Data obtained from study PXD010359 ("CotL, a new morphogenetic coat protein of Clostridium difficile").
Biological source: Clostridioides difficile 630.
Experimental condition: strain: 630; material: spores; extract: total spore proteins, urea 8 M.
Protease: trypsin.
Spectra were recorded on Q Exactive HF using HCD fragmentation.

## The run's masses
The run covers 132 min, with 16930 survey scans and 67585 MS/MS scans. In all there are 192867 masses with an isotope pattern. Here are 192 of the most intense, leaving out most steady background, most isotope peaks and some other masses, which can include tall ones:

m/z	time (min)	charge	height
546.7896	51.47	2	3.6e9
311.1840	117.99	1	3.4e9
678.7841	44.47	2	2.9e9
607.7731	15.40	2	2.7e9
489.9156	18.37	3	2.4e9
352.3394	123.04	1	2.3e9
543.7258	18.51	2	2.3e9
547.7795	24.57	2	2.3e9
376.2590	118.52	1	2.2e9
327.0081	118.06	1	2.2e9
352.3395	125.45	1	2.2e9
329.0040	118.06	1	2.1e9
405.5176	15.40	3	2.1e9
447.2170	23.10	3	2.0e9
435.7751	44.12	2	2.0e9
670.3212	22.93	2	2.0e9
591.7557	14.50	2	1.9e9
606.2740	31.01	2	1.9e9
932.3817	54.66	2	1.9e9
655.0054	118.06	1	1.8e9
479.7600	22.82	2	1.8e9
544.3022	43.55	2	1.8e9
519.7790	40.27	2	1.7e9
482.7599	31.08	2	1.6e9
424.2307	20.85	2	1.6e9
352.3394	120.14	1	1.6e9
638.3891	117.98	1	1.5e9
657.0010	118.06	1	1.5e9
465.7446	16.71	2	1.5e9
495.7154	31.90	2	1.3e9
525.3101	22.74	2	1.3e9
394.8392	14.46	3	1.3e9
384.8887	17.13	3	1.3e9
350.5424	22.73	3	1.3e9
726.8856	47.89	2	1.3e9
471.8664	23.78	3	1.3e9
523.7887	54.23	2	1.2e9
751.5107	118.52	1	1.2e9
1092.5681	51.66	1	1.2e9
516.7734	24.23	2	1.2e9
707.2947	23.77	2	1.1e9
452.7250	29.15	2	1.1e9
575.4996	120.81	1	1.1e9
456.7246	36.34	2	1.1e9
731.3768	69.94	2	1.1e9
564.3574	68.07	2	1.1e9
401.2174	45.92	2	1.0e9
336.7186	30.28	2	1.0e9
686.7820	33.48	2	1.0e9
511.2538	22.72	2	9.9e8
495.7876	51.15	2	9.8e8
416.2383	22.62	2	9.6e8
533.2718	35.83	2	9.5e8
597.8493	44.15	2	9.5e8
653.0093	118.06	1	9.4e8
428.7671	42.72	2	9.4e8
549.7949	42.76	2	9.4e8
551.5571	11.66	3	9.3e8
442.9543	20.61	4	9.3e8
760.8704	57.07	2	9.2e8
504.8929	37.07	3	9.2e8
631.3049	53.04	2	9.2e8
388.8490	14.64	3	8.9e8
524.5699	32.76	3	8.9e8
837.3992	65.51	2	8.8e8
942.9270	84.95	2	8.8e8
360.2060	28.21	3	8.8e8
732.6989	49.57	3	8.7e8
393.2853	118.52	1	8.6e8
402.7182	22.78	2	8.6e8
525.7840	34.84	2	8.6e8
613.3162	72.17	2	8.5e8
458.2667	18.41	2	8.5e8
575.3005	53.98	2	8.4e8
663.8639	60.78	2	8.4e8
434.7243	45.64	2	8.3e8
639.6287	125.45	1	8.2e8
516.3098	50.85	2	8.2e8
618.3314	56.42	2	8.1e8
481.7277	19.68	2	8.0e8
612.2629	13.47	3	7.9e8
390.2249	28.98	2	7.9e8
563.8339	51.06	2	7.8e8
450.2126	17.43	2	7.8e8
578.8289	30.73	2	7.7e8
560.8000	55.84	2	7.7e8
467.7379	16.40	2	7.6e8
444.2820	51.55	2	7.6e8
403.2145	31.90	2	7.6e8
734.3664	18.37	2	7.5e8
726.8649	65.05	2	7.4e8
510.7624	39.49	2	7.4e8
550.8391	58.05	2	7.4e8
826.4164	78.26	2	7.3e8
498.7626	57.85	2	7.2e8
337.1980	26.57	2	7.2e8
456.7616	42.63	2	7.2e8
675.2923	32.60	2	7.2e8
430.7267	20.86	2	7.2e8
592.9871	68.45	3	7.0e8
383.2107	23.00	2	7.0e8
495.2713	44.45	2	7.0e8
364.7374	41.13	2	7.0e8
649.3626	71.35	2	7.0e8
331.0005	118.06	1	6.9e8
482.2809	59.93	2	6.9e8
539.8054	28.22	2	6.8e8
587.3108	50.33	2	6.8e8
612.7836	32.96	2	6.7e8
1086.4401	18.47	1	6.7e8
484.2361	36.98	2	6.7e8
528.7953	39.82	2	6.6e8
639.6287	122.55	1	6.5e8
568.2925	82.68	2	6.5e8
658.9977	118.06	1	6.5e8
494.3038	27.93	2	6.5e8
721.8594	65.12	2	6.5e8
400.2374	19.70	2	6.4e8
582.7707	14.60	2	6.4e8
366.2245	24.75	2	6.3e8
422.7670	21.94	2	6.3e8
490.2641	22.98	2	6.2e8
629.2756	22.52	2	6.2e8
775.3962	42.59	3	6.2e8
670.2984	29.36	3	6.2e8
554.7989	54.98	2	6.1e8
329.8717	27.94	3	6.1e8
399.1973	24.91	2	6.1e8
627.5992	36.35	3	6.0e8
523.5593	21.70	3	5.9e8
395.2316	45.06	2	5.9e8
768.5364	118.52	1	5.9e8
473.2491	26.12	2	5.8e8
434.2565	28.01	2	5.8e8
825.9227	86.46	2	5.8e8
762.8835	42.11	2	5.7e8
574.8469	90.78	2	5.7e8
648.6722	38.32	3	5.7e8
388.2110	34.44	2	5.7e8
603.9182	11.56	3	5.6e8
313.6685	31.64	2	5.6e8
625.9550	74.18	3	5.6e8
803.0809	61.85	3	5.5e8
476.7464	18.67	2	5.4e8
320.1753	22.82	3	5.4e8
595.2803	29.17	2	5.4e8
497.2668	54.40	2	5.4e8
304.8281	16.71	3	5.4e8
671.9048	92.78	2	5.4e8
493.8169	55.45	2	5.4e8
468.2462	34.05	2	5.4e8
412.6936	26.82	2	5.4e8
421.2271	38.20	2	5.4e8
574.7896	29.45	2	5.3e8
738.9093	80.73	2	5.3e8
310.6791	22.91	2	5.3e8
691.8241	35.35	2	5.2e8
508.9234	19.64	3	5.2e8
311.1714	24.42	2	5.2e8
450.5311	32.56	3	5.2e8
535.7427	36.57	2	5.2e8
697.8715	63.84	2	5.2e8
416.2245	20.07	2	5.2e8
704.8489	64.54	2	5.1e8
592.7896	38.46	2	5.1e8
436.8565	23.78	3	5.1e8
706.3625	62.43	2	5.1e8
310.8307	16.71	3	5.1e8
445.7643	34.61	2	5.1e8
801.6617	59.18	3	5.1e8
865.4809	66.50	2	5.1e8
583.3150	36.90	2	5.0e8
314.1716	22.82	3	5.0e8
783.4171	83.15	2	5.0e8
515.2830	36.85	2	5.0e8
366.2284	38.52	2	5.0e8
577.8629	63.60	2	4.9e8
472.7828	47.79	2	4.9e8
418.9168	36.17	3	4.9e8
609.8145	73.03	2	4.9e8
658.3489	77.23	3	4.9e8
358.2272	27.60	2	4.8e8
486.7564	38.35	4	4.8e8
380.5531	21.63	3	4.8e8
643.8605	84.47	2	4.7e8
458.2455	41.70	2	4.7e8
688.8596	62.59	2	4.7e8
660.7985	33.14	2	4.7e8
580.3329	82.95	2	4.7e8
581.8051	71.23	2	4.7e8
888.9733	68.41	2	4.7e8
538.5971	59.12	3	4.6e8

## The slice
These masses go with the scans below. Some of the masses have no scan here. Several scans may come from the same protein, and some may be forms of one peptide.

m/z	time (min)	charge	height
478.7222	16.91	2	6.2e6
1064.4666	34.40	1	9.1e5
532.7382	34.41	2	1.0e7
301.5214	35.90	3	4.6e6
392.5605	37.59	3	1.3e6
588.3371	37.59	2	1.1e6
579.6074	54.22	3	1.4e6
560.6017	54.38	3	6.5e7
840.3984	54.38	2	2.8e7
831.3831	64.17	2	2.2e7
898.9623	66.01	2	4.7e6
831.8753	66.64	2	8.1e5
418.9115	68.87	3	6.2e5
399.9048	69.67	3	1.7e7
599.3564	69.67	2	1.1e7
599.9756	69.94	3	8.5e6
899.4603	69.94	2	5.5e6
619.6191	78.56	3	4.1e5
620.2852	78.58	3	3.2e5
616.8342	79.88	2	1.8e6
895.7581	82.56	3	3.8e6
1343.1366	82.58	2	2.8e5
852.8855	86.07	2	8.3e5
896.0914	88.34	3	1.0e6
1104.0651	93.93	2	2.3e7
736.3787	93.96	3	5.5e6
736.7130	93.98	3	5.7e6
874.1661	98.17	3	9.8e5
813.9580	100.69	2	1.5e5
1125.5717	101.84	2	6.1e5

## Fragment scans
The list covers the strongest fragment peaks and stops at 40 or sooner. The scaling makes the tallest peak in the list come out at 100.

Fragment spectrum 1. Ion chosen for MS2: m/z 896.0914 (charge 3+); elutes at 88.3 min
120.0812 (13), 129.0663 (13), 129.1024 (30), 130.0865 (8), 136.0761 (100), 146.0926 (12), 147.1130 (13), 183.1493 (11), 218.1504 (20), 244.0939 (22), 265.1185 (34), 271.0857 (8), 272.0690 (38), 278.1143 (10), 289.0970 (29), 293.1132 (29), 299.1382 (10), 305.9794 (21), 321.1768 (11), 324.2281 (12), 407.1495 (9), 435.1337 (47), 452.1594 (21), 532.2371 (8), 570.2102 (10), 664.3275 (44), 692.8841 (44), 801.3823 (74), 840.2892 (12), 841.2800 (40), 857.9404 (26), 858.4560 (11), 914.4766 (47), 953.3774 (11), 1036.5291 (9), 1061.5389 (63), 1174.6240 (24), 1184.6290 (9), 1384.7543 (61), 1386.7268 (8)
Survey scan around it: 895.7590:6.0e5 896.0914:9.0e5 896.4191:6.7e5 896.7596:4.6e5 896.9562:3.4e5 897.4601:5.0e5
Fragment assignments: 147.1130 is y1 +K, 321.1768 is y3 +SS, 664.3275 is y7, 801.3823 is y8 +H, 914.4766 is y9 +L, 1061.5389 is y10 +F, 1174.6240 is y11 +L, 1384.7543 is y13 +PL, 692.8841 is y13^2+, 857.9404 is y17^2+, 289.0970 is b2 +QC(+57.02), 452.1594 is b3 +Y, 129.1024 is y1-H2O, 130.0865 is y1-NH3, 271.0857 is b2-H2O, 272.0690 is b2-NH3, 435.1337 is b3-NH3, 841.2800 is b6-NH3, 953.3774 is b7-H2O, 244.0939 is NE internal, 278.1143 is YN internal, 324.2281 is PLL internal, 120.0812 is Imm-F, 136.0761 is Imm-Y
Possible peptides: {"QC(+57.02)YYNEIGDGTPLLFLHGNTASSK picked at isotope +1": "probable"}
Protein: Alpha/beta hydrolase (CD630_21810, Q185W9)

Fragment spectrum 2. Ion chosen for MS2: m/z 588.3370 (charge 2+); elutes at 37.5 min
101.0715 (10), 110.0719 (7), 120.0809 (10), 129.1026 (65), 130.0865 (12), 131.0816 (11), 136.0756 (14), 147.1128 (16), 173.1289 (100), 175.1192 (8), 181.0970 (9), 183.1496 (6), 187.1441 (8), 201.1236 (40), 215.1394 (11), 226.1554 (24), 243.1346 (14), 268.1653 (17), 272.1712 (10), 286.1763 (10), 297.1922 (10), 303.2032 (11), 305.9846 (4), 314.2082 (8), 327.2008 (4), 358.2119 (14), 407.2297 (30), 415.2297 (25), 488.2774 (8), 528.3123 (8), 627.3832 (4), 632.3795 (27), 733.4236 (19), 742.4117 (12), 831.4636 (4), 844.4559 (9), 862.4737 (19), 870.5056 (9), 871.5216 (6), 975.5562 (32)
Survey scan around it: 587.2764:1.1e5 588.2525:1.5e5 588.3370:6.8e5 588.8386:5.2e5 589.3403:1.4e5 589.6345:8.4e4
Fragment assignments: 147.1128 is y1 +K, 407.2297 is y3 +PY, 632.3795 is y5 +PK, 733.4236 is y6 +T, 862.4737 is y7 +E, 975.5562 is y8 +L, 488.2774 is y8^2+, 201.1236 is b2 +SI, 314.2082 is b3 +L, 129.1026 is y1-H2O, 130.0865 is y1-NH3, 358.2119 is y6-H2O^2+, 844.4559 is y7-H2O, 173.1289 is a2, 215.1394 is LE-CO internal, 226.1554 is PK internal, 243.1346 is LE internal, 327.2008 is TPK internal, 136.0756 is Imm-Y
Possible peptides: {"SILETPKPYK": "confident"}
Protein: TsaA-like domain-containing protein (CD630_13970, Q18BS0)

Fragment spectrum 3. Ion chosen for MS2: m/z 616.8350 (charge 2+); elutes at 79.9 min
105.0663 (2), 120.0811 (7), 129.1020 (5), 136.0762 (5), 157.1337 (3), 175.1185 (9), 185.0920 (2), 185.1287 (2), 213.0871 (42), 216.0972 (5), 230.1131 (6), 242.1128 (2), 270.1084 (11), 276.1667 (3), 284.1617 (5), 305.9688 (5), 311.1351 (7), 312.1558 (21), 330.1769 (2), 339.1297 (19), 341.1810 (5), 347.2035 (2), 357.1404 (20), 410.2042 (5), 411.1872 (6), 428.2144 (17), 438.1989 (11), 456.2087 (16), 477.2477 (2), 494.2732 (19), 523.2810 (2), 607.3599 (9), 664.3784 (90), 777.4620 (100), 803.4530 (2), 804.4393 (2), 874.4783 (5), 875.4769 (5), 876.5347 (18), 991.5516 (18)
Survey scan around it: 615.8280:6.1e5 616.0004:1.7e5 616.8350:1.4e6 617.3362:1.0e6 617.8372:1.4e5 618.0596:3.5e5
Fragment assignments: 175.1185 is y1 +R, 276.1667 is y2 +T, 347.2035 is y3 +A, 494.2732 is y4 +F, 607.3599 is y5 +I, 664.3784 is y6 +G, 777.4620 is y7 +I, 876.5347 is y8 +V, 991.5516 is y9 +D, 242.1128 is b3 +SGP, 357.1404 is b4 +D, 456.2087 is b5 +V, 330.1769 is y3-NH3, 477.2477 is y4-NH3, 339.1297 is b4-H2O, 438.1989 is b5-H2O, 428.2144 is a5, 185.0920 is PD-CO internal, 213.0871 is PD internal, 270.1084 is GPD internal, 312.1558 is PDV internal, 120.0811 is Imm-F
Possible peptides: {"SGPDVIGIFATR": "confident"}
Protein: TsaA-like domain-containing protein (CD630_13970, Q18BS0)

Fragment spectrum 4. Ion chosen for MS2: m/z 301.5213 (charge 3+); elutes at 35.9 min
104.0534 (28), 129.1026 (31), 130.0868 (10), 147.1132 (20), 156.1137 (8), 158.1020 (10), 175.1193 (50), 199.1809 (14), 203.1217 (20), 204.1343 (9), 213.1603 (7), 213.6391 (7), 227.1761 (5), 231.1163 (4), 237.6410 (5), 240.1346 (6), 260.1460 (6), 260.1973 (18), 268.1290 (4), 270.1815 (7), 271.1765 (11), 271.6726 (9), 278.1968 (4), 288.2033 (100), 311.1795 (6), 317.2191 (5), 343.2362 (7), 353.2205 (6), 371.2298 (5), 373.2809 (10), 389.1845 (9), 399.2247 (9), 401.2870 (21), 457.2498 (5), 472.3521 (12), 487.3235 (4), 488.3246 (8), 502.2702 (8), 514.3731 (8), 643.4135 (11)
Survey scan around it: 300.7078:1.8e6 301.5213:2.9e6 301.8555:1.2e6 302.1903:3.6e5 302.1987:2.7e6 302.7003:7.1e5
Fragment assignments: no assignments
Possible peptides: unidentified

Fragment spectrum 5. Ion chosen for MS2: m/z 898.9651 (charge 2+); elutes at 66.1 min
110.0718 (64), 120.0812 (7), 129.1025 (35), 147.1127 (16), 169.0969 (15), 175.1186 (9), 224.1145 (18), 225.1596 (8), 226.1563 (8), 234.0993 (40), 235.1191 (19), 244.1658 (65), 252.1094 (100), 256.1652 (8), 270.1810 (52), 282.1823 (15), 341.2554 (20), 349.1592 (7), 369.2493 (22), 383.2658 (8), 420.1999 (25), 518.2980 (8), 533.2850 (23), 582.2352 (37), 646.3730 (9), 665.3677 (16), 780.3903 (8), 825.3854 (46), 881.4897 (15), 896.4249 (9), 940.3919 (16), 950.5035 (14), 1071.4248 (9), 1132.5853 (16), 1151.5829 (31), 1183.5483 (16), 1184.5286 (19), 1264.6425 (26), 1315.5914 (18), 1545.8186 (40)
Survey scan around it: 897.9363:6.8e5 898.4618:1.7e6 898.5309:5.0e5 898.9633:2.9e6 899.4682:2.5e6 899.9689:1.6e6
Fragment assignments: 147.1127 is y1 +K, 518.2980 is y5, 665.3677 is y6 +F, 780.3903 is y7 +D, 950.5035 is y9 +GL, 1151.5829 is y11 +SN, 1264.6425 is y12 +L, 1545.8186 is y15 +PAI, 252.1094 is b3 +GGH, 349.1592 is b4 +P, 420.1999 is b5 +A, 533.2850 is b6 +I, 646.3730 is b7 +L, 1132.5853 is b12, 129.1025 is y1-H2O, 234.0993 is b3-H2O, 224.1145 is a3, 169.0969 is PA internal, 235.1191 is HP internal, 282.1823 is PAI internal, 110.0718 is Imm-H, 120.0812 is Imm-F
Possible peptides: {"GGHPAILSNGLDFSNVAK": "confident"}
Protein: Alpha/beta hydrolase (CD630_21810, Q185W9)

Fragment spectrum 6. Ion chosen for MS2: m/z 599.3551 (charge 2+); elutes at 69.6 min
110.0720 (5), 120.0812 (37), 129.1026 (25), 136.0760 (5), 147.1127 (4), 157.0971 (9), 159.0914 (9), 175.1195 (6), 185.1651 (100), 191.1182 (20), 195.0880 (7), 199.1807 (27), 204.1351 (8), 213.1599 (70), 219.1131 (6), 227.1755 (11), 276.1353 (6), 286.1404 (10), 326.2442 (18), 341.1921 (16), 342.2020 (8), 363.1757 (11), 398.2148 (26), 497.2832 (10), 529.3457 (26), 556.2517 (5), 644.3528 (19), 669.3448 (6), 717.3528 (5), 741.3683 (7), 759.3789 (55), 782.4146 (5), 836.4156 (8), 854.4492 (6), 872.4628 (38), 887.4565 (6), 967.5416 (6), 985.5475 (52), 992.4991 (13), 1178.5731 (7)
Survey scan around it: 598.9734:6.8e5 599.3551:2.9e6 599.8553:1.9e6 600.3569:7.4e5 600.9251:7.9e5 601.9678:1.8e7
Fragment assignments: 147.1127 is y1 +K, 204.1351 is y2 +G, 341.1921 is y3 +H, 398.2148 is y4 +G, 497.2832 is y5 +V, 644.3528 is y6 +F, 759.3789 is y7 +D, 872.4628 is y8 +I, 985.5475 is y9 +L, 213.1599 is b2 +VI, 326.2442 is b3 +L, 129.1026 is y1-H2O, 741.3683 is y7-H2O, 854.4492 is y8-H2O, 967.5416 is y9-H2O, 185.1651 is a2, 157.0971 is VG internal, 195.0880 is GH internal, 199.1807 is IL-CO internal, 227.1755 is IL internal, 342.2020 is LID internal, 110.0720 is Imm-H, 120.0812 is Imm-F
Possible peptides: {"VILIDFVGHGK": "confident"}
Protein: Alpha/beta hydrolase (CD630_21810, Q185W9)

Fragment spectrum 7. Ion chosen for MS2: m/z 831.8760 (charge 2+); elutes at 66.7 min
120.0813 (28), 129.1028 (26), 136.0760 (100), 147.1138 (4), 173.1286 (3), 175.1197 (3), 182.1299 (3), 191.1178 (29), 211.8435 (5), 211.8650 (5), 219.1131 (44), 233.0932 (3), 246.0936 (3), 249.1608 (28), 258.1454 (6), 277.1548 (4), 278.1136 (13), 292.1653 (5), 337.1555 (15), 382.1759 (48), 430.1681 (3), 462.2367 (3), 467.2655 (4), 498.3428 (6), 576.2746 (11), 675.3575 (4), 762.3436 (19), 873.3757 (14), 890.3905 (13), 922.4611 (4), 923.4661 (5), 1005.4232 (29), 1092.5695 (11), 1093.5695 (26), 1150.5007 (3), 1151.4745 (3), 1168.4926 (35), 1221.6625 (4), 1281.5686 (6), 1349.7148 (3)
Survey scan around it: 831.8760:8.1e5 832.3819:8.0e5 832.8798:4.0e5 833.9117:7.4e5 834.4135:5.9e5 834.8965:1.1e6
Fragment assignments: 147.1138 is y1 +K, 462.2367 is y3 +WE, 576.2746 is y4 +N, 762.3436 is y6 +GE, 890.3905 is y7 +Q, 1005.4232 is y8 +N(+0.98), 1168.4926 is y9 +Y, 1281.5686 is y10 +I, 219.1131 is b2 +AF, 382.1759 is b3 +Y, 129.1028 is y1-H2O, 258.1454 is y2-H2O, 873.3757 is y7-NH3, 1150.5007 is y9-H2O, 1151.4745 is y9-NH3, 191.1178 is a2, 249.1608 is YI-CO internal, 277.1548 is YI internal, 120.0813 is Imm-F, 136.0760 is Imm-Y
Possible peptides: {"AFYIYN(+0.98)QGENWEK": "confident"}
Protein: Alpha/beta hydrolase (CD630_21810, Q185W9)

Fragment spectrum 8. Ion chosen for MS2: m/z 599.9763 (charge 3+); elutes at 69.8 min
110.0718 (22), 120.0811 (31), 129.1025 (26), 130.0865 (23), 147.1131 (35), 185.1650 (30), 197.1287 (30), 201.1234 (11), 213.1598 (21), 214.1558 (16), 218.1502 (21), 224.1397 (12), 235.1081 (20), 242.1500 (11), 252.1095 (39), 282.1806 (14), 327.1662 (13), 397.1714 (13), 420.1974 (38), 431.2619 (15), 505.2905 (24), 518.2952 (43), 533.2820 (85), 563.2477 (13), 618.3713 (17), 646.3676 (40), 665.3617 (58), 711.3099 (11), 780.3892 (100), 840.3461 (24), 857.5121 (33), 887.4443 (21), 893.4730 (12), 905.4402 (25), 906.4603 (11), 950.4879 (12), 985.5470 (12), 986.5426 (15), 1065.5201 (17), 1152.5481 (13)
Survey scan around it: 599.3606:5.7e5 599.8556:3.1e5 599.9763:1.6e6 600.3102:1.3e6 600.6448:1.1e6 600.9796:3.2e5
Relative to scan 5, the neutral mass is about 0.99 Da heavier. The peaks in common include scan 5's b5, b6, b7, y1, y5, y6, y7 and y9.
Fragment assignments: 147.1131 is y1 +K, 218.1502 is y2 +A, 431.2619 is y4 +NV, 518.2952 is y5 +S, 665.3617 is y6 +F, 780.3892 is y7 +D, 893.4730 is y8 +L, 950.4879 is y9 +G, 1065.5201 is y10 +N(+0.98), 1152.5481 is y11 +S, 252.1095 is b3 +GGH, 420.1974 is b5 +PA, 533.2820 is b6 +I, 646.3676 is b7 +L, 905.4402 is b10 +SN(+0.98)G, 129.1025 is y1-H2O, 130.0865 is y1-NH3, 201.1234 is y2-NH3, 887.4443 is b10-H2O, 505.2905 is a6, 618.3713 is a7, 235.1081 is FS internal, 282.1806 is PAI internal, 110.0718 is Imm-H, 120.0811 is Imm-F
Possible peptides: {"GGHPAILSN(+0.98)GLDFSNVAK": "confident"}
Protein: Alpha/beta hydrolase (CD630_21810, Q185W9)

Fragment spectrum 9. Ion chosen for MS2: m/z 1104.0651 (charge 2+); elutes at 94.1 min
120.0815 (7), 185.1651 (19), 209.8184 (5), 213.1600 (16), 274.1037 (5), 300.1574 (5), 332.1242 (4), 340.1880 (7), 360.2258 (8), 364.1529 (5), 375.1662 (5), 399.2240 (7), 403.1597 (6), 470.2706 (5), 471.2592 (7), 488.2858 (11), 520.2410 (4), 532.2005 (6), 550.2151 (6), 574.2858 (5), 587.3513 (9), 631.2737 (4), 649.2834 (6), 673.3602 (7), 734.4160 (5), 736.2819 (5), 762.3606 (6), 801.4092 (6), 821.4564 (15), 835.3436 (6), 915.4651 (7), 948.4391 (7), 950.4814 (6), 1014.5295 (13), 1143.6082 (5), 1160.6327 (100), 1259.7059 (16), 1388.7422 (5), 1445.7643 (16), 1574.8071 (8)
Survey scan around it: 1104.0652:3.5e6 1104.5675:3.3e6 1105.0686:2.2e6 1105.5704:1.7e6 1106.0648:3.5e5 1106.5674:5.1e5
Fragment assignments: 360.2258 is y3 +NVK, 488.2858 is y4 +Q, 587.3513 is y5 +V, 734.4160 is y6 +F, 821.4564 is y7 +S, 950.4814 is y8 +E, 1160.6327 is y10 +PL, 1259.7059 is y11 +V, 1388.7422 is y12 +E, 1445.7643 is y13 +G, 1574.8071 is y14 +E, 213.1600 is b2 +VI, 399.2240 is b4 +AD, 762.3606 is b7 +SFE, 948.4391 is b9 +GE, 470.2706 is y4-H2O, 471.2592 is y4-NH3, 1143.6082 is y10-NH3, 185.1651 is a2, 274.1037 is ADS internal, 300.1574 is IAD internal, 340.1880 is PLE internal, 364.1529 is SFE internal, 574.2858 is PLESF internal, 673.3602 is PLESFV internal, 120.0815 is Imm-F
Possible peptides: {"VIADSFEGEVPLESFVQNVK": "confident"}
Protein: Alpha/beta hydrolase (CD630_21810, Q185W9)

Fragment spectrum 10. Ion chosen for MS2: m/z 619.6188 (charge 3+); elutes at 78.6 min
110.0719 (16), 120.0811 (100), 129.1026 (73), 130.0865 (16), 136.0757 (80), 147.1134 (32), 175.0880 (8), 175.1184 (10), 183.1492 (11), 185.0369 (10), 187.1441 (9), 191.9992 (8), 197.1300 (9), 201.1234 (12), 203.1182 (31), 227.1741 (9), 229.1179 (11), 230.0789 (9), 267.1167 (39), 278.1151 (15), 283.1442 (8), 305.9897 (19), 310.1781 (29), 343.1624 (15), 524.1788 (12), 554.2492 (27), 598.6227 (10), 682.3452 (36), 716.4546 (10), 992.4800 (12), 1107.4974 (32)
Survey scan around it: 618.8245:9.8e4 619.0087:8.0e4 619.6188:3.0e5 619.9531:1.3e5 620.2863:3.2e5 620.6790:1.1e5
Fragment assignments: 147.1134 is y1 +K, 310.1781 is y2 +Y, 554.2492 is y4 +DE, 682.3452 is y5 +K, 992.4800 is y7 +FY, 1107.4974 is y8 +D, 524.1788 is b4, 129.1026 is y1-H2O, 130.0865 is y1-NH3, 267.1167 is a2, 201.1234 is DI-CO internal, 229.1179 is DI internal, 230.0789 is ND internal, 343.1624 is NDI internal, 120.0811 is Imm-F, 136.0757 is Imm-Y
Possible peptides: {"M(+15.99)FNDIIDFYKDEYK": "confident"}
Protein: Alpha/beta hydrolase (CD630_21810, Q185W9)

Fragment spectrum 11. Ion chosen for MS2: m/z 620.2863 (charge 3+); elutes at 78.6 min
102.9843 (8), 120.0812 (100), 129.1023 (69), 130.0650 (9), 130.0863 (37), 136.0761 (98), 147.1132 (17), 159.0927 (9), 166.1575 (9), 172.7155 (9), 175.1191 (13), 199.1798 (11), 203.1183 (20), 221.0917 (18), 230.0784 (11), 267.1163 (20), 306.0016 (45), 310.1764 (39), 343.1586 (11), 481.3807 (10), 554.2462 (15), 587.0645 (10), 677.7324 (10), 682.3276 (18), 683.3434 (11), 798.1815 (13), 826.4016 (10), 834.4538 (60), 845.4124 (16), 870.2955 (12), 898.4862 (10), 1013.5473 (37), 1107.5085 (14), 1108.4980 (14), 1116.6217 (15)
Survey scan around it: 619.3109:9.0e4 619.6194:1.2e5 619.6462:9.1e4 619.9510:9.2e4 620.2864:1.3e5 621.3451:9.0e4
Fragment assignments: 147.1132 is y1 +K, 310.1764 is y2 +Y, 554.2462 is y4 +DE, 682.3276 is y5 +K, 845.4124 is y6 +Y, 1107.5085 is y8 +DF, 129.1023 is y1-H2O, 130.0863 is y1-NH3, 267.1163 is a2, 230.0784 is ND internal, 120.0812 is Imm-F, 136.0761 is Imm-Y
Possible peptides: {"M(+15.99)FNDIIDFYKDEYK picked at isotope +2": "probable"}
Protein: Alpha/beta hydrolase (CD630_21810, Q185W9)

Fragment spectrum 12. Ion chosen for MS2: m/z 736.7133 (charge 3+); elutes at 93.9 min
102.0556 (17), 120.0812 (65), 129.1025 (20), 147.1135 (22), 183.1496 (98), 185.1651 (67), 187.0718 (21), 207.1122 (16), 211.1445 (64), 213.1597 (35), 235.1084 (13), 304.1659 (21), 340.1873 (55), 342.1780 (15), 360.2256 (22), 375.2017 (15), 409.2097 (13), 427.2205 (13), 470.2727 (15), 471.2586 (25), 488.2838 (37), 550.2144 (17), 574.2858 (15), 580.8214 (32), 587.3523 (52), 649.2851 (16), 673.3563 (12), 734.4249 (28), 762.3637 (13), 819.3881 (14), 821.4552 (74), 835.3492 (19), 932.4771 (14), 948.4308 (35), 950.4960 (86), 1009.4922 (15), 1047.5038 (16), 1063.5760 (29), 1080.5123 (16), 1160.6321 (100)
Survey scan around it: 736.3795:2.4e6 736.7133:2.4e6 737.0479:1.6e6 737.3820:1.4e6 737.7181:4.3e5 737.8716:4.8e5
Fragment assignments: 147.1135 is y1 +K, 360.2256 is y3 +NV, 488.2838 is y4 +Q, 587.3523 is y5 +V, 734.4249 is y6 +F, 821.4552 is y7 +S, 950.4960 is y8 +E, 1063.5760 is y9 +L, 1160.6321 is y10 +P, 580.8214 is y10^2+, 213.1597 is b2 +VI, 762.3637 is b7, 819.3881 is b8 +G, 948.4308 is b9 +E, 1047.5038 is b10 +V, 129.1025 is y1-H2O, 470.2727 is y4-H2O, 471.2586 is y4-NH3, 932.4771 is y8-H2O, 185.1651 is a2, 183.1496 is PL-CO internal, 187.0718 is AD internal, 207.1122 is SF-CO internal, 211.1445 is PL internal, 235.1084 is SF internal, 340.1873 is PLE internal, 342.1780 is VQN internal, 375.2017 is FVQ internal, 427.2205 is PLES internal, 574.2858 is PLESF internal, 673.3563 is PLESFV internal, 102.0556 is Imm-E, 120.0812 is Imm-F
Possible peptides: {"VIADSFEGEVPLESFVQNVK picked at isotope +1": "confident"}
Protein: Alpha/beta hydrolase (CD630_21810, Q185W9)

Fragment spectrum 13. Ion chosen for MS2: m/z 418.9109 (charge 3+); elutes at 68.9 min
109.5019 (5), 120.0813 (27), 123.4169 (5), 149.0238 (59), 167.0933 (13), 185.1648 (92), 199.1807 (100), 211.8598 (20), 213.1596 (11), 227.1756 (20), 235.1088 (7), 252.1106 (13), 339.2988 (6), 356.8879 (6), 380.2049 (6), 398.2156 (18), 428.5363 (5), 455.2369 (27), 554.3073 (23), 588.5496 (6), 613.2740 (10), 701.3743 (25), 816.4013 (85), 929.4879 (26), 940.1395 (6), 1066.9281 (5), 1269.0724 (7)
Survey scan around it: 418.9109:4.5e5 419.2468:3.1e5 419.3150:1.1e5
Compared with scan 6, the neutral mass is about 57.02 Da heavier. Shared peaks include scan 6's b2. Moved by the same mass: scan 6's y3 to 398.2156, y4 to 455.2369, y5 to 554.3073, y6 to 701.3743, y7 to 816.4013.
Fragment assignments: 398.2156 is y3 +H(+57.02)GK, 455.2369 is y4 +G, 554.3073 is y5 +V, 701.3743 is y6 +F, 816.4013 is y7 +D, 929.4879 is y8 +I, 213.1596 is b2 +VI, 380.2049 is y3-H2O, 185.1648 is a2, 199.1807 is IL-CO internal, 227.1756 is IL internal, 252.1106 is GH(+57.02) internal, 120.0813 is Imm-F
Possible peptides: {"VILIDFVGH(+57.02)GK": "likely", "VILIDFVGHGK(+57.02)": "unlikely"}
The site of the modification is ambiguous.
Protein: Alpha/beta hydrolase (CD630_21810, Q185W9), if the peptide is right

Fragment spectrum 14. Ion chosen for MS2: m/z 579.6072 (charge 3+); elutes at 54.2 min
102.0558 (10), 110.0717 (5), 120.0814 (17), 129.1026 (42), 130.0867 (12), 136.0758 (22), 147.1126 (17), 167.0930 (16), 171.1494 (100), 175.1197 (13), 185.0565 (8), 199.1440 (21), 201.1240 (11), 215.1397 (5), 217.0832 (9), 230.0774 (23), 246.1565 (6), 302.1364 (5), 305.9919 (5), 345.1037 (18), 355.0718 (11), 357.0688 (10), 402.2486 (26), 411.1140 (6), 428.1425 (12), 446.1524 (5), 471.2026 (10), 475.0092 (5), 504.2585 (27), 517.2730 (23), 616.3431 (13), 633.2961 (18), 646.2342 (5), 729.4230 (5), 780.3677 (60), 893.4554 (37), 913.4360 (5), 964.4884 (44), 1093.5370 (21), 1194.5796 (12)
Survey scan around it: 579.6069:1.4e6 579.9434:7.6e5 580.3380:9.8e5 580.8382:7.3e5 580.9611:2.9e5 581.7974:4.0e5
Fragment assignments: 147.1126 is y1 +K, 504.2585 is y3 +H(+57.02)Y, 633.2961 is y4 +E, 780.3677 is y5 +F, 893.4554 is y6 +I, 964.4884 is y7 +A, 1093.5370 is y8 +E, 1194.5796 is y9 +T, 199.1440 is b2 +VV, 129.1026 is y1-H2O, 130.0867 is y1-NH3, 171.1494 is a2, 217.0832 is DT internal, 230.0774 is DN internal, 302.1364 is TEA internal, 345.1037 is DND internal, 446.1524 is DNDT internal, 471.2026 is FEH(+57.02) internal, 102.0558 is Imm-E, 110.0717 is Imm-H, 120.0814 is Imm-F, 136.0758 is Imm-Y
Possible peptides: {"VVDNDTEAIFEH(+57.02)YK": "likely"}
Protein: Alpha/beta hydrolase (CD630_21810, Q185W9), if the peptide is right

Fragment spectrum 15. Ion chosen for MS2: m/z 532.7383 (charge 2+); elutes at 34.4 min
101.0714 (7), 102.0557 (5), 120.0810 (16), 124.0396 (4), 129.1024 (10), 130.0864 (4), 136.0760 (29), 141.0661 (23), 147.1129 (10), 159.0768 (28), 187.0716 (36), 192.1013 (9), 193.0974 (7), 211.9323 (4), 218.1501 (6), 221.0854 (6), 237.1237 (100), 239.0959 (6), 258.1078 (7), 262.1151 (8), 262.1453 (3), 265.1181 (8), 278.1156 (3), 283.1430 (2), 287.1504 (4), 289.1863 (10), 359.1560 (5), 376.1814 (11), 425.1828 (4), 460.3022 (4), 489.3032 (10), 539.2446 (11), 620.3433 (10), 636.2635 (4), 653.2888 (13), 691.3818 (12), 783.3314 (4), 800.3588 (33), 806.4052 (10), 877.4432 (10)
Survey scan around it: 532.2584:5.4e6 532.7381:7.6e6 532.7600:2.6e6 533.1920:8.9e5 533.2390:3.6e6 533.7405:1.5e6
Fragment assignments: 147.1129 is y1 +K, 376.1814 is y3 +ND, 539.2446 is y4 +Y, 653.2888 is y5 +N, 800.3588 is y6 +F, 265.1181 is b2 +TY, 129.1024 is y1-H2O, 130.0864 is y1-NH3, 359.1560 is y3-NH3, 636.2635 is y5-NH3, 783.3314 is y6-NH3, 237.1237 is a2, 278.1156 is NY internal, 425.1828 is YFN internal, 120.0810 is Imm-F, 136.0760 is Imm-Y
Possible peptides: {"TYFNYNDK": "confident"}
Protein: Alpha/beta hydrolase (CD630_21810, Q185W9)

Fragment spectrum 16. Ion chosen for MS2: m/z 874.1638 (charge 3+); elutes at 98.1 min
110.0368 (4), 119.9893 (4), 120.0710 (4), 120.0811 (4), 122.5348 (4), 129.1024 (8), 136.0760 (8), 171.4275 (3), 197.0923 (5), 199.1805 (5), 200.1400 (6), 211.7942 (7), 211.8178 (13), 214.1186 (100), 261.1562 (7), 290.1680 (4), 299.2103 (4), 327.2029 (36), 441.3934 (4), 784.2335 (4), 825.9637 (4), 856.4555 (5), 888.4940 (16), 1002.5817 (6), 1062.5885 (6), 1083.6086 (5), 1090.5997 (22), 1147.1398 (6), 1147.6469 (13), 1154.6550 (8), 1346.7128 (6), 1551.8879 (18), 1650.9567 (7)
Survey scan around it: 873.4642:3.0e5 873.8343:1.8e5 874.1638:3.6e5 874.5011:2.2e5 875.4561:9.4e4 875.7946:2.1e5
Fragment assignments: 261.1562 is y2 +NK, 1083.6086 is y9, 1154.6550 is y10 +A, 1551.8879 is y14, 1650.9567 is y15 +V, 1090.5997 is y22^2+, 1147.1398 is y23^2+ +I, 214.1186 is b2 +VN, 327.2029 is b3 +I, 856.4555 is b10, 129.1024 is y1-H2O, 197.0923 is b2-NH3, 299.2103 is a3, 1147.6469 is y23^2+ iso1
Possible peptides: {"VNIIGSSGGALVALNVALERPDLVNK picked at isotope +1": "probable"}
Protein: Alpha/beta hydrolase (CD630_21810, Q185W9)

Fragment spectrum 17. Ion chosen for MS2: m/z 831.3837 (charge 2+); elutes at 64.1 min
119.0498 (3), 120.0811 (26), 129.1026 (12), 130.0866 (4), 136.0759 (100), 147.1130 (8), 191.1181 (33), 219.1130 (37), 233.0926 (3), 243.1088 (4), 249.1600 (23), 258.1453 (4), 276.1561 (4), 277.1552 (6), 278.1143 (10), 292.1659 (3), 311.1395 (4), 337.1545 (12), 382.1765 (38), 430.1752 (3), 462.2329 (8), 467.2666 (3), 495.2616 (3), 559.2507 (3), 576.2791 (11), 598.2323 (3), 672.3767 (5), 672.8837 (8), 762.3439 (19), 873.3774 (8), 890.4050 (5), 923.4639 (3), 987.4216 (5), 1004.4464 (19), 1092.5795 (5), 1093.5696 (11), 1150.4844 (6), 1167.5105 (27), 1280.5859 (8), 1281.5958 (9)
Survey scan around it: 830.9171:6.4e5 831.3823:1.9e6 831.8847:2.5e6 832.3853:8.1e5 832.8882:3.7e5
Compared with scan 7, this peptide measures about 0.98 Da lighter. The peaks in common include that scan's b2, b3, y1, y3, y4, y6 and y7. Moved by the same mass: scan 7's y8 to 1004.4464, y9 to 1167.5105, y10 to 1280.5859.
Fragment assignments: 147.1130 is y1 +K, 276.1561 is y2 +E, 462.2329 is y3 +W, 576.2791 is y4 +N, 762.3439 is y6 +GE, 890.4050 is y7 +Q, 1004.4464 is y8 +N, 1167.5105 is y9 +Y, 1280.5859 is y10 +I, 219.1130 is b2 +AF, 382.1765 is b3 +Y, 495.2616 is b4 +I, 129.1026 is y1-H2O, 130.0866 is y1-NH3, 258.1453 is y2-H2O, 559.2507 is y4-NH3, 873.3774 is y7-NH3, 987.4216 is y8-NH3, 1150.4844 is y9-NH3, 191.1181 is a2, 467.2666 is a4, 243.1088 is NQ internal, 249.1600 is YI-CO internal, 277.1552 is YI internal, 278.1143 is YN internal, 311.1395 is FY internal, 430.1752 is ENW internal, 120.0811 is Imm-F, 136.0759 is Imm-Y, 1281.5958 is y10 iso1
Possible peptides: {"AFYIYNQGENWEK": "confident"}
Protein: Alpha/beta hydrolase (CD630_21810, Q185W9)

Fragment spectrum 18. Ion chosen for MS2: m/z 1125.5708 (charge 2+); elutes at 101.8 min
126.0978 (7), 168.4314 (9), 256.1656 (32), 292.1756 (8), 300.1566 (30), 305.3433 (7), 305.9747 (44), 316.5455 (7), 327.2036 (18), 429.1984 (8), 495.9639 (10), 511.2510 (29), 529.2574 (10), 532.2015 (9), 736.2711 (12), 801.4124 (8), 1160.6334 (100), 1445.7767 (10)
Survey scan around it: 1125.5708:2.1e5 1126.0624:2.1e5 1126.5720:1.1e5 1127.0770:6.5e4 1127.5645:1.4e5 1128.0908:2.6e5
Fragment assignments: 1160.6334 is y10, 1445.7767 is y13 +GEV, 256.1656 is b2 +(+43.01)-VI, 327.2036 is b3 +A, 529.2574 is b5 +DS, 511.2510 is b5-H2O, 300.1566 is IAD internal
Possible peptides: {"(+43.01)-VIADSFEGEVPLESFVQNVK": "possible"}
Protein: Alpha/beta hydrolase (CD630_21810, Q185W9), if the peptide is right

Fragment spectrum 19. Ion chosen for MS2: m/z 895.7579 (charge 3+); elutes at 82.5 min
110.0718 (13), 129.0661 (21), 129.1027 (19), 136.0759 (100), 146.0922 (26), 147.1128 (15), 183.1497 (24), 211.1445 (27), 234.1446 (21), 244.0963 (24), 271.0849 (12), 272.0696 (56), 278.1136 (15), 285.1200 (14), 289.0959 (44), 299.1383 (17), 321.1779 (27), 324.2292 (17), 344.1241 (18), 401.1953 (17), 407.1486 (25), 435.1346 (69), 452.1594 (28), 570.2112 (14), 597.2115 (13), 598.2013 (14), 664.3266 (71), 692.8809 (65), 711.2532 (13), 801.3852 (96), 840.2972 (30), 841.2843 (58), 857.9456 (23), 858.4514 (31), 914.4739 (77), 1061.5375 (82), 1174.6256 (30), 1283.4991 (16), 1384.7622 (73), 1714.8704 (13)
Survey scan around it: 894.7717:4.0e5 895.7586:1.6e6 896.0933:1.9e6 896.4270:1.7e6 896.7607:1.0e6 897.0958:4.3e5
Fragment assignments: 147.1128 is y1 +K, 234.1446 is y2 +S, 321.1779 is y3 +S, 664.3266 is y7, 801.3852 is y8 +H, 401.1953 is y8^2+, 914.4739 is y9 +L, 1061.5375 is y10 +F, 1174.6256 is y11 +L, 1384.7622 is y13 +PL, 692.8809 is y13^2+, 1714.8704 is y17, 857.9456 is y17^2+, 289.0959 is b2 +QC(+57.02), 452.1594 is b3 +Y, 129.1027 is y1-H2O, 271.0849 is b2-H2O, 272.0696 is b2-NH3, 435.1346 is b3-NH3, 597.2115 is b4-H2O, 598.2013 is b4-NH3, 711.2532 is b5-H2O, 840.2972 is b6-H2O, 841.2843 is b6-NH3, 1283.4991 is b11-H2O, 183.1497 is PL-CO internal, 211.1445 is PL internal, 278.1136 is YN internal, 324.2292 is PLL internal, 110.0718 is Imm-H, 136.0759 is Imm-Y, 858.4514 is y17^2+ iso1
Possible peptides: {"QC(+57.02)YYNEIGDGTPLLFLHGNTASSK": "confident"}
Protein: Alpha/beta hydrolase (CD630_21810, Q185W9)

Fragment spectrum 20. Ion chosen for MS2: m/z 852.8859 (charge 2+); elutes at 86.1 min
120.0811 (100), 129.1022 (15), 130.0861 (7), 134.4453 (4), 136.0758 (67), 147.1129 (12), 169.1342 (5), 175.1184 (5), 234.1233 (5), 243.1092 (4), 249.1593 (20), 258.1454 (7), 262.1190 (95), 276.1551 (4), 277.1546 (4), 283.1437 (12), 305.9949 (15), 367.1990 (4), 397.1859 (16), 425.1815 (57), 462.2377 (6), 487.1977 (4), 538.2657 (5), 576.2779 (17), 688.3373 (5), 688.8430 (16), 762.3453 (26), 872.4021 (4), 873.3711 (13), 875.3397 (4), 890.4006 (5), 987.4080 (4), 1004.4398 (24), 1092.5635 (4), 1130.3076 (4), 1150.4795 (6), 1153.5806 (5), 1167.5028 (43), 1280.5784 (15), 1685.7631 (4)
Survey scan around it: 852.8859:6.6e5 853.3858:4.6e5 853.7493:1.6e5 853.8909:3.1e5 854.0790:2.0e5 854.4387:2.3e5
Relative to scan 17, this peptide measures about 43.00 Da heavier. Recurring here: scan 17's y1, y2, y3, y4, y6, y7, y8 and y9. Moved by the same mass: scan 17's b2 to 262.1190, b3 to 425.1815, b4 to 538.2657.
Fragment assignments: 147.1129 is y1 +K, 276.1551 is y2 +E, 462.2377 is y3 +W, 576.2779 is y4 +N, 762.3453 is y6 +GE, 890.4006 is y7 +Q, 1004.4398 is y8 +N, 1167.5028 is y9 +Y, 262.1190 is b2 +(+43.01)-AF, 425.1815 is b3 +Y, 538.2657 is b4 +I, 129.1022 is y1-H2O, 130.0861 is y1-NH3, 258.1454 is y2-H2O, 873.3711 is y7-NH3, 987.4080 is y8-NH3, 1150.4795 is y9-NH3, 234.1233 is a2, 397.1859 is a3, 243.1092 is NQ internal, 249.1593 is YI-CO internal, 277.1546 is YI internal, 120.0811 is Imm-F, 136.0758 is Imm-Y
Possible peptides: {"(+43.01)-AFYIYNQGENWEK": "probable"}
Protein: Alpha/beta hydrolase (CD630_21810, Q185W9)

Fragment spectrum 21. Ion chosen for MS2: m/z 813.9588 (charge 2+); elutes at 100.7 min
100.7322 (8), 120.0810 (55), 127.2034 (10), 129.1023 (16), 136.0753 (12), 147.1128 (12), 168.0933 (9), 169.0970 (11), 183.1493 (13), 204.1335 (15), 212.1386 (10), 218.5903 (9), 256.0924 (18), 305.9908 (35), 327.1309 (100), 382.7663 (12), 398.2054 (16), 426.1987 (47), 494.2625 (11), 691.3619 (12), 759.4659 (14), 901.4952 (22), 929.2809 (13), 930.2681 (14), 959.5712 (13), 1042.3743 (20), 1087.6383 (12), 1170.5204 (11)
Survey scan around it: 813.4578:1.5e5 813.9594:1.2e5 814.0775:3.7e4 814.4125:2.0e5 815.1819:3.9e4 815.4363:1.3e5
Fragment assignments: no assignments
Possible peptides: none found

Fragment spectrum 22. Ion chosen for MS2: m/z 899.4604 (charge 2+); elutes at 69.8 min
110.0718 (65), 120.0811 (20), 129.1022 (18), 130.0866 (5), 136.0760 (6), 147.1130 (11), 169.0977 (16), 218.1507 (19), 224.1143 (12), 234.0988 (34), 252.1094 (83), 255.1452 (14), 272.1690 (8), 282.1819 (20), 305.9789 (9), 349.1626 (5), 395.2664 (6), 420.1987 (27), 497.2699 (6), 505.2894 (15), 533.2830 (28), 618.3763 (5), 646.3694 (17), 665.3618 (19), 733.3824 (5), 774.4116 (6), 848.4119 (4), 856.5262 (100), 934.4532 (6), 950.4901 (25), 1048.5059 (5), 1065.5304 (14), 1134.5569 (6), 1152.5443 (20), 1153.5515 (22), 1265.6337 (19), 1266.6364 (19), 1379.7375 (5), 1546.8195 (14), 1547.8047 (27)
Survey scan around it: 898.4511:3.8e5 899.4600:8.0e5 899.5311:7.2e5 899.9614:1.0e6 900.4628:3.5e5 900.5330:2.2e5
Same neutral mass as scan 8, in a different charge state and at about the same time. The peaks in common include scan 8's b6, b7, y1, y2, y6, y9, y10 and y11.
Fragment assignments: 147.1130 is y1 +K, 218.1507 is y2 +A, 665.3618 is y6, 950.4901 is y9 +GLD, 1065.5304 is y10 +N(+0.98), 1152.5443 is y11 +S, 1265.6337 is y12 +L, 1546.8195 is y15 +PAI, 252.1094 is b3 +GGH, 349.1626 is b4 +P, 420.1987 is b5 +A, 533.2830 is b6 +I, 646.3694 is b7 +L, 848.4119 is b9 +SN(+0.98), 129.1022 is y1-H2O, 130.0866 is y1-NH3, 1048.5059 is y10-NH3, 1134.5569 is y11-H2O, 234.0988 is b3-H2O, 224.1143 is a3, 505.2894 is a6, 618.3763 is a7, 169.0977 is PA internal, 282.1819 is PAI internal, 395.2664 is PAIL internal, 110.0718 is Imm-H, 120.0811 is Imm-F, 1153.5515 is y11 iso1, 1266.6364 is y12 iso1
Possible peptides: {"GGHPAILSN(+0.98)GLDFSNVAK": "confident"}
Protein: Alpha/beta hydrolase (CD630_21810, Q185W9)

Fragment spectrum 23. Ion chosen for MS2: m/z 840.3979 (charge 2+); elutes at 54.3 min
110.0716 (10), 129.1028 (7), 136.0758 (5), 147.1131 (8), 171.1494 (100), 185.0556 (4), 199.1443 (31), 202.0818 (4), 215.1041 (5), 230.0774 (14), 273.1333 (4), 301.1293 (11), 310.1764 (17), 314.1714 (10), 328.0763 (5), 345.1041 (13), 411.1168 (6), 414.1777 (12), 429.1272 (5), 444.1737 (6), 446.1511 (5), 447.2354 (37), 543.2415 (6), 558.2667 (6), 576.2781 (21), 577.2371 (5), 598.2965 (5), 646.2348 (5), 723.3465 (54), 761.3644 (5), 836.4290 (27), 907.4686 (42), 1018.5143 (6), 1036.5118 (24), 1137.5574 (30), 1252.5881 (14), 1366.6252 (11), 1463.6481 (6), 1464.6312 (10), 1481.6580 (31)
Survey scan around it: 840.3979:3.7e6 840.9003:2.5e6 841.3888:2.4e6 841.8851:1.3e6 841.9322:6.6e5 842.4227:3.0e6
Fragment assignments: 147.1131 is y1 +K, 310.1764 is y2 +Y, 447.2354 is y3 +H, 576.2781 is y4 +E, 723.3465 is y5 +F, 836.4290 is y6 +I, 907.4686 is y7 +A, 1036.5118 is y8 +E, 1137.5574 is y9 +T, 1252.5881 is y10 +D, 1366.6252 is y11 +N, 1481.6580 is y12 +D, 199.1443 is b2 +VV, 314.1714 is b3 +D, 543.2415 is b5 +ND, 129.1028 is y1-H2O, 558.2667 is y4-H2O, 1463.6481 is y12-H2O, 1464.6312 is y12-NH3, 171.1494 is a2, 202.0818 is DN-CO internal, 215.1041 is VD internal, 230.0774 is DN internal, 273.1333 is HY-CO internal, 301.1293 is HY internal, 345.1041 is DND internal, 414.1777 is FEH internal, 444.1737 is VDND internal, 446.1511 is DNDT internal, 577.2371 is FEHY internal, 110.0716 is Imm-H, 136.0758 is Imm-Y
Possible peptides: {"VVDNDTEAIFEHYK": "confident"}
Protein: Alpha/beta hydrolase (CD630_21810, Q185W9)

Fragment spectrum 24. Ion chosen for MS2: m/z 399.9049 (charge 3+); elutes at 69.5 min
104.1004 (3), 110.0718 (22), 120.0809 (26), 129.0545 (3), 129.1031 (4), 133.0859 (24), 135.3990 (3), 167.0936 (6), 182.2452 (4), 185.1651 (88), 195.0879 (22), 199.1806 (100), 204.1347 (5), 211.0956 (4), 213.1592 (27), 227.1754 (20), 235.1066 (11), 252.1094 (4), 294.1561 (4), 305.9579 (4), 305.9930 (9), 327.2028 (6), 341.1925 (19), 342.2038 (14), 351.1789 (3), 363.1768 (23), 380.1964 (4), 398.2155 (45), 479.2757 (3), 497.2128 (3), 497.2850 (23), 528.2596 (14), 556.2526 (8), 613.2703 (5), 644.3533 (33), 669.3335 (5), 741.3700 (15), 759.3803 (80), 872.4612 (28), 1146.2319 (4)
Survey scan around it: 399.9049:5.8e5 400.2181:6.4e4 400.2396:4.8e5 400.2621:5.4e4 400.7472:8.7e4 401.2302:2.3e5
Same neutral mass as scan 6, at another charge and at about the same time. Recurring here: that scan's b2, y2, y3, y4, y5, y6, y7 and y8.
Fragment assignments: 204.1347 is y2 +GK, 341.1925 is y3 +H, 398.2155 is y4 +G, 497.2850 is y5 +V, 644.3533 is y6 +F, 759.3803 is y7 +D, 380.1964 is y7^2+, 872.4612 is y8 +I, 213.1592 is b2 +VI, 129.1031 is y1-H2O, 741.3700 is y7-H2O, 185.1651 is a2, 167.0936 is GH-CO internal, 195.0879 is GH internal, 199.1806 is IL-CO internal, 227.1754 is IL internal, 252.1094 is GHG internal, 294.1561 is VGH internal, 342.2038 is LID internal, 351.1789 is VGHG internal, 110.0718 is Imm-H, 120.0809 is Imm-F
Possible peptides: {"VILIDFVGHGK": "confident"}
Protein: Alpha/beta hydrolase (CD630_21810, Q185W9)

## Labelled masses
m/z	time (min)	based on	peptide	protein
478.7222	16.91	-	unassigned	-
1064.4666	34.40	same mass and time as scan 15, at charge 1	TYFNYNDK	Alpha/beta hydrolase (Q185W9)
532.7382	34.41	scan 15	TYFNYNDK	Alpha/beta hydrolase (Q185W9)
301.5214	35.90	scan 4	unassigned	-
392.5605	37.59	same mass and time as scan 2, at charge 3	SILETPKPYK	TsaA-like domain-containing protein (Q18BS0)
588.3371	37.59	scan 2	SILETPKPYK	TsaA-like domain-containing protein (Q18BS0)
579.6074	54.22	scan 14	VVDNDTEAIFEH(+57.02)YK (uncertain)	Alpha/beta hydrolase (Q185W9), if the peptide is right
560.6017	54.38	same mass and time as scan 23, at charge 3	VVDNDTEAIFEHYK	Alpha/beta hydrolase (Q185W9)
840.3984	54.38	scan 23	VVDNDTEAIFEHYK	Alpha/beta hydrolase (Q185W9)
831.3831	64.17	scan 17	AFYIYNQGENWEK	Alpha/beta hydrolase (Q185W9)
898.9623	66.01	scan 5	GGHPAILSNGLDFSNVAK	Alpha/beta hydrolase (Q185W9)
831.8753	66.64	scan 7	AFYIYN(+0.98)QGENWEK	Alpha/beta hydrolase (Q185W9)
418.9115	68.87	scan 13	VILIDFVGH(+57.02)GK (uncertain)	Alpha/beta hydrolase (Q185W9), if the peptide is right
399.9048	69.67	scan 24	VILIDFVGHGK	Alpha/beta hydrolase (Q185W9)
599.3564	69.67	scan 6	VILIDFVGHGK	Alpha/beta hydrolase (Q185W9)
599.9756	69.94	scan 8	GGHPAILSN(+0.98)GLDFSNVAK	Alpha/beta hydrolase (Q185W9)
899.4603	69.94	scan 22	GGHPAILSN(+0.98)GLDFSNVAK	Alpha/beta hydrolase (Q185W9)
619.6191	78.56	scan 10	M(+15.99)FNDIIDFYKDEYK	Alpha/beta hydrolase (Q185W9)
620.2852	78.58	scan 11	M(+15.99)FNDIIDFYKDEYK picked at isotope +2	Alpha/beta hydrolase (Q185W9)
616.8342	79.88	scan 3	SGPDVIGIFATR	TsaA-like domain-containing protein (Q18BS0)
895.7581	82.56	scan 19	QC(+57.02)YYNEIGDGTPLLFLHGNTASSK	Alpha/beta hydrolase (Q185W9)
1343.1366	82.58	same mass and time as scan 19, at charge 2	QC(+57.02)YYNEIGDGTPLLFLHGNTASSK	Alpha/beta hydrolase (Q185W9)
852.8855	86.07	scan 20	(+43.01)-AFYIYNQGENWEK	Alpha/beta hydrolase (Q185W9)
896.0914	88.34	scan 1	QC(+57.02)YYNEIGDGTPLLFLHGNTASSK picked at isotope +1	Alpha/beta hydrolase (Q185W9)
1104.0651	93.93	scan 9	VIADSFEGEVPLESFVQNVK	Alpha/beta hydrolase (Q185W9)
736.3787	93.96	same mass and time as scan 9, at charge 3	VIADSFEGEVPLESFVQNVK	Alpha/beta hydrolase (Q185W9)
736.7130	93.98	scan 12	VIADSFEGEVPLESFVQNVK picked at isotope +1	Alpha/beta hydrolase (Q185W9)
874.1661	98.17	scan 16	VNIIGSSGGALVALNVALERPDLVNK picked at isotope +1	Alpha/beta hydrolase (Q185W9)
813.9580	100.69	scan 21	unassigned	-
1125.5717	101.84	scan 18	(+43.01)-VIADSFEGEVPLESFVQNVK (only a guess)	Alpha/beta hydrolase (Q185W9), if the peptide is right

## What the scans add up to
- Scans 1, 5, 6, 7, 8, 9, 10, 11, 12, 15, 16, 17, 19, 20, 22, 23 and 24: 9 peptides of Alpha/beta hydrolase (CD630_21810, Q185W9). These scans cover residues 2-58, 89-134, 148-174 and 232-249 of its 254 residues. Scans 13, 14 and 18 may belong here too.
- Scans 2 and 3: 2 peptides of TsaA-like domain-containing protein (CD630_13970, Q18BS0). These scans cover residues 56-77 of its 158 residues.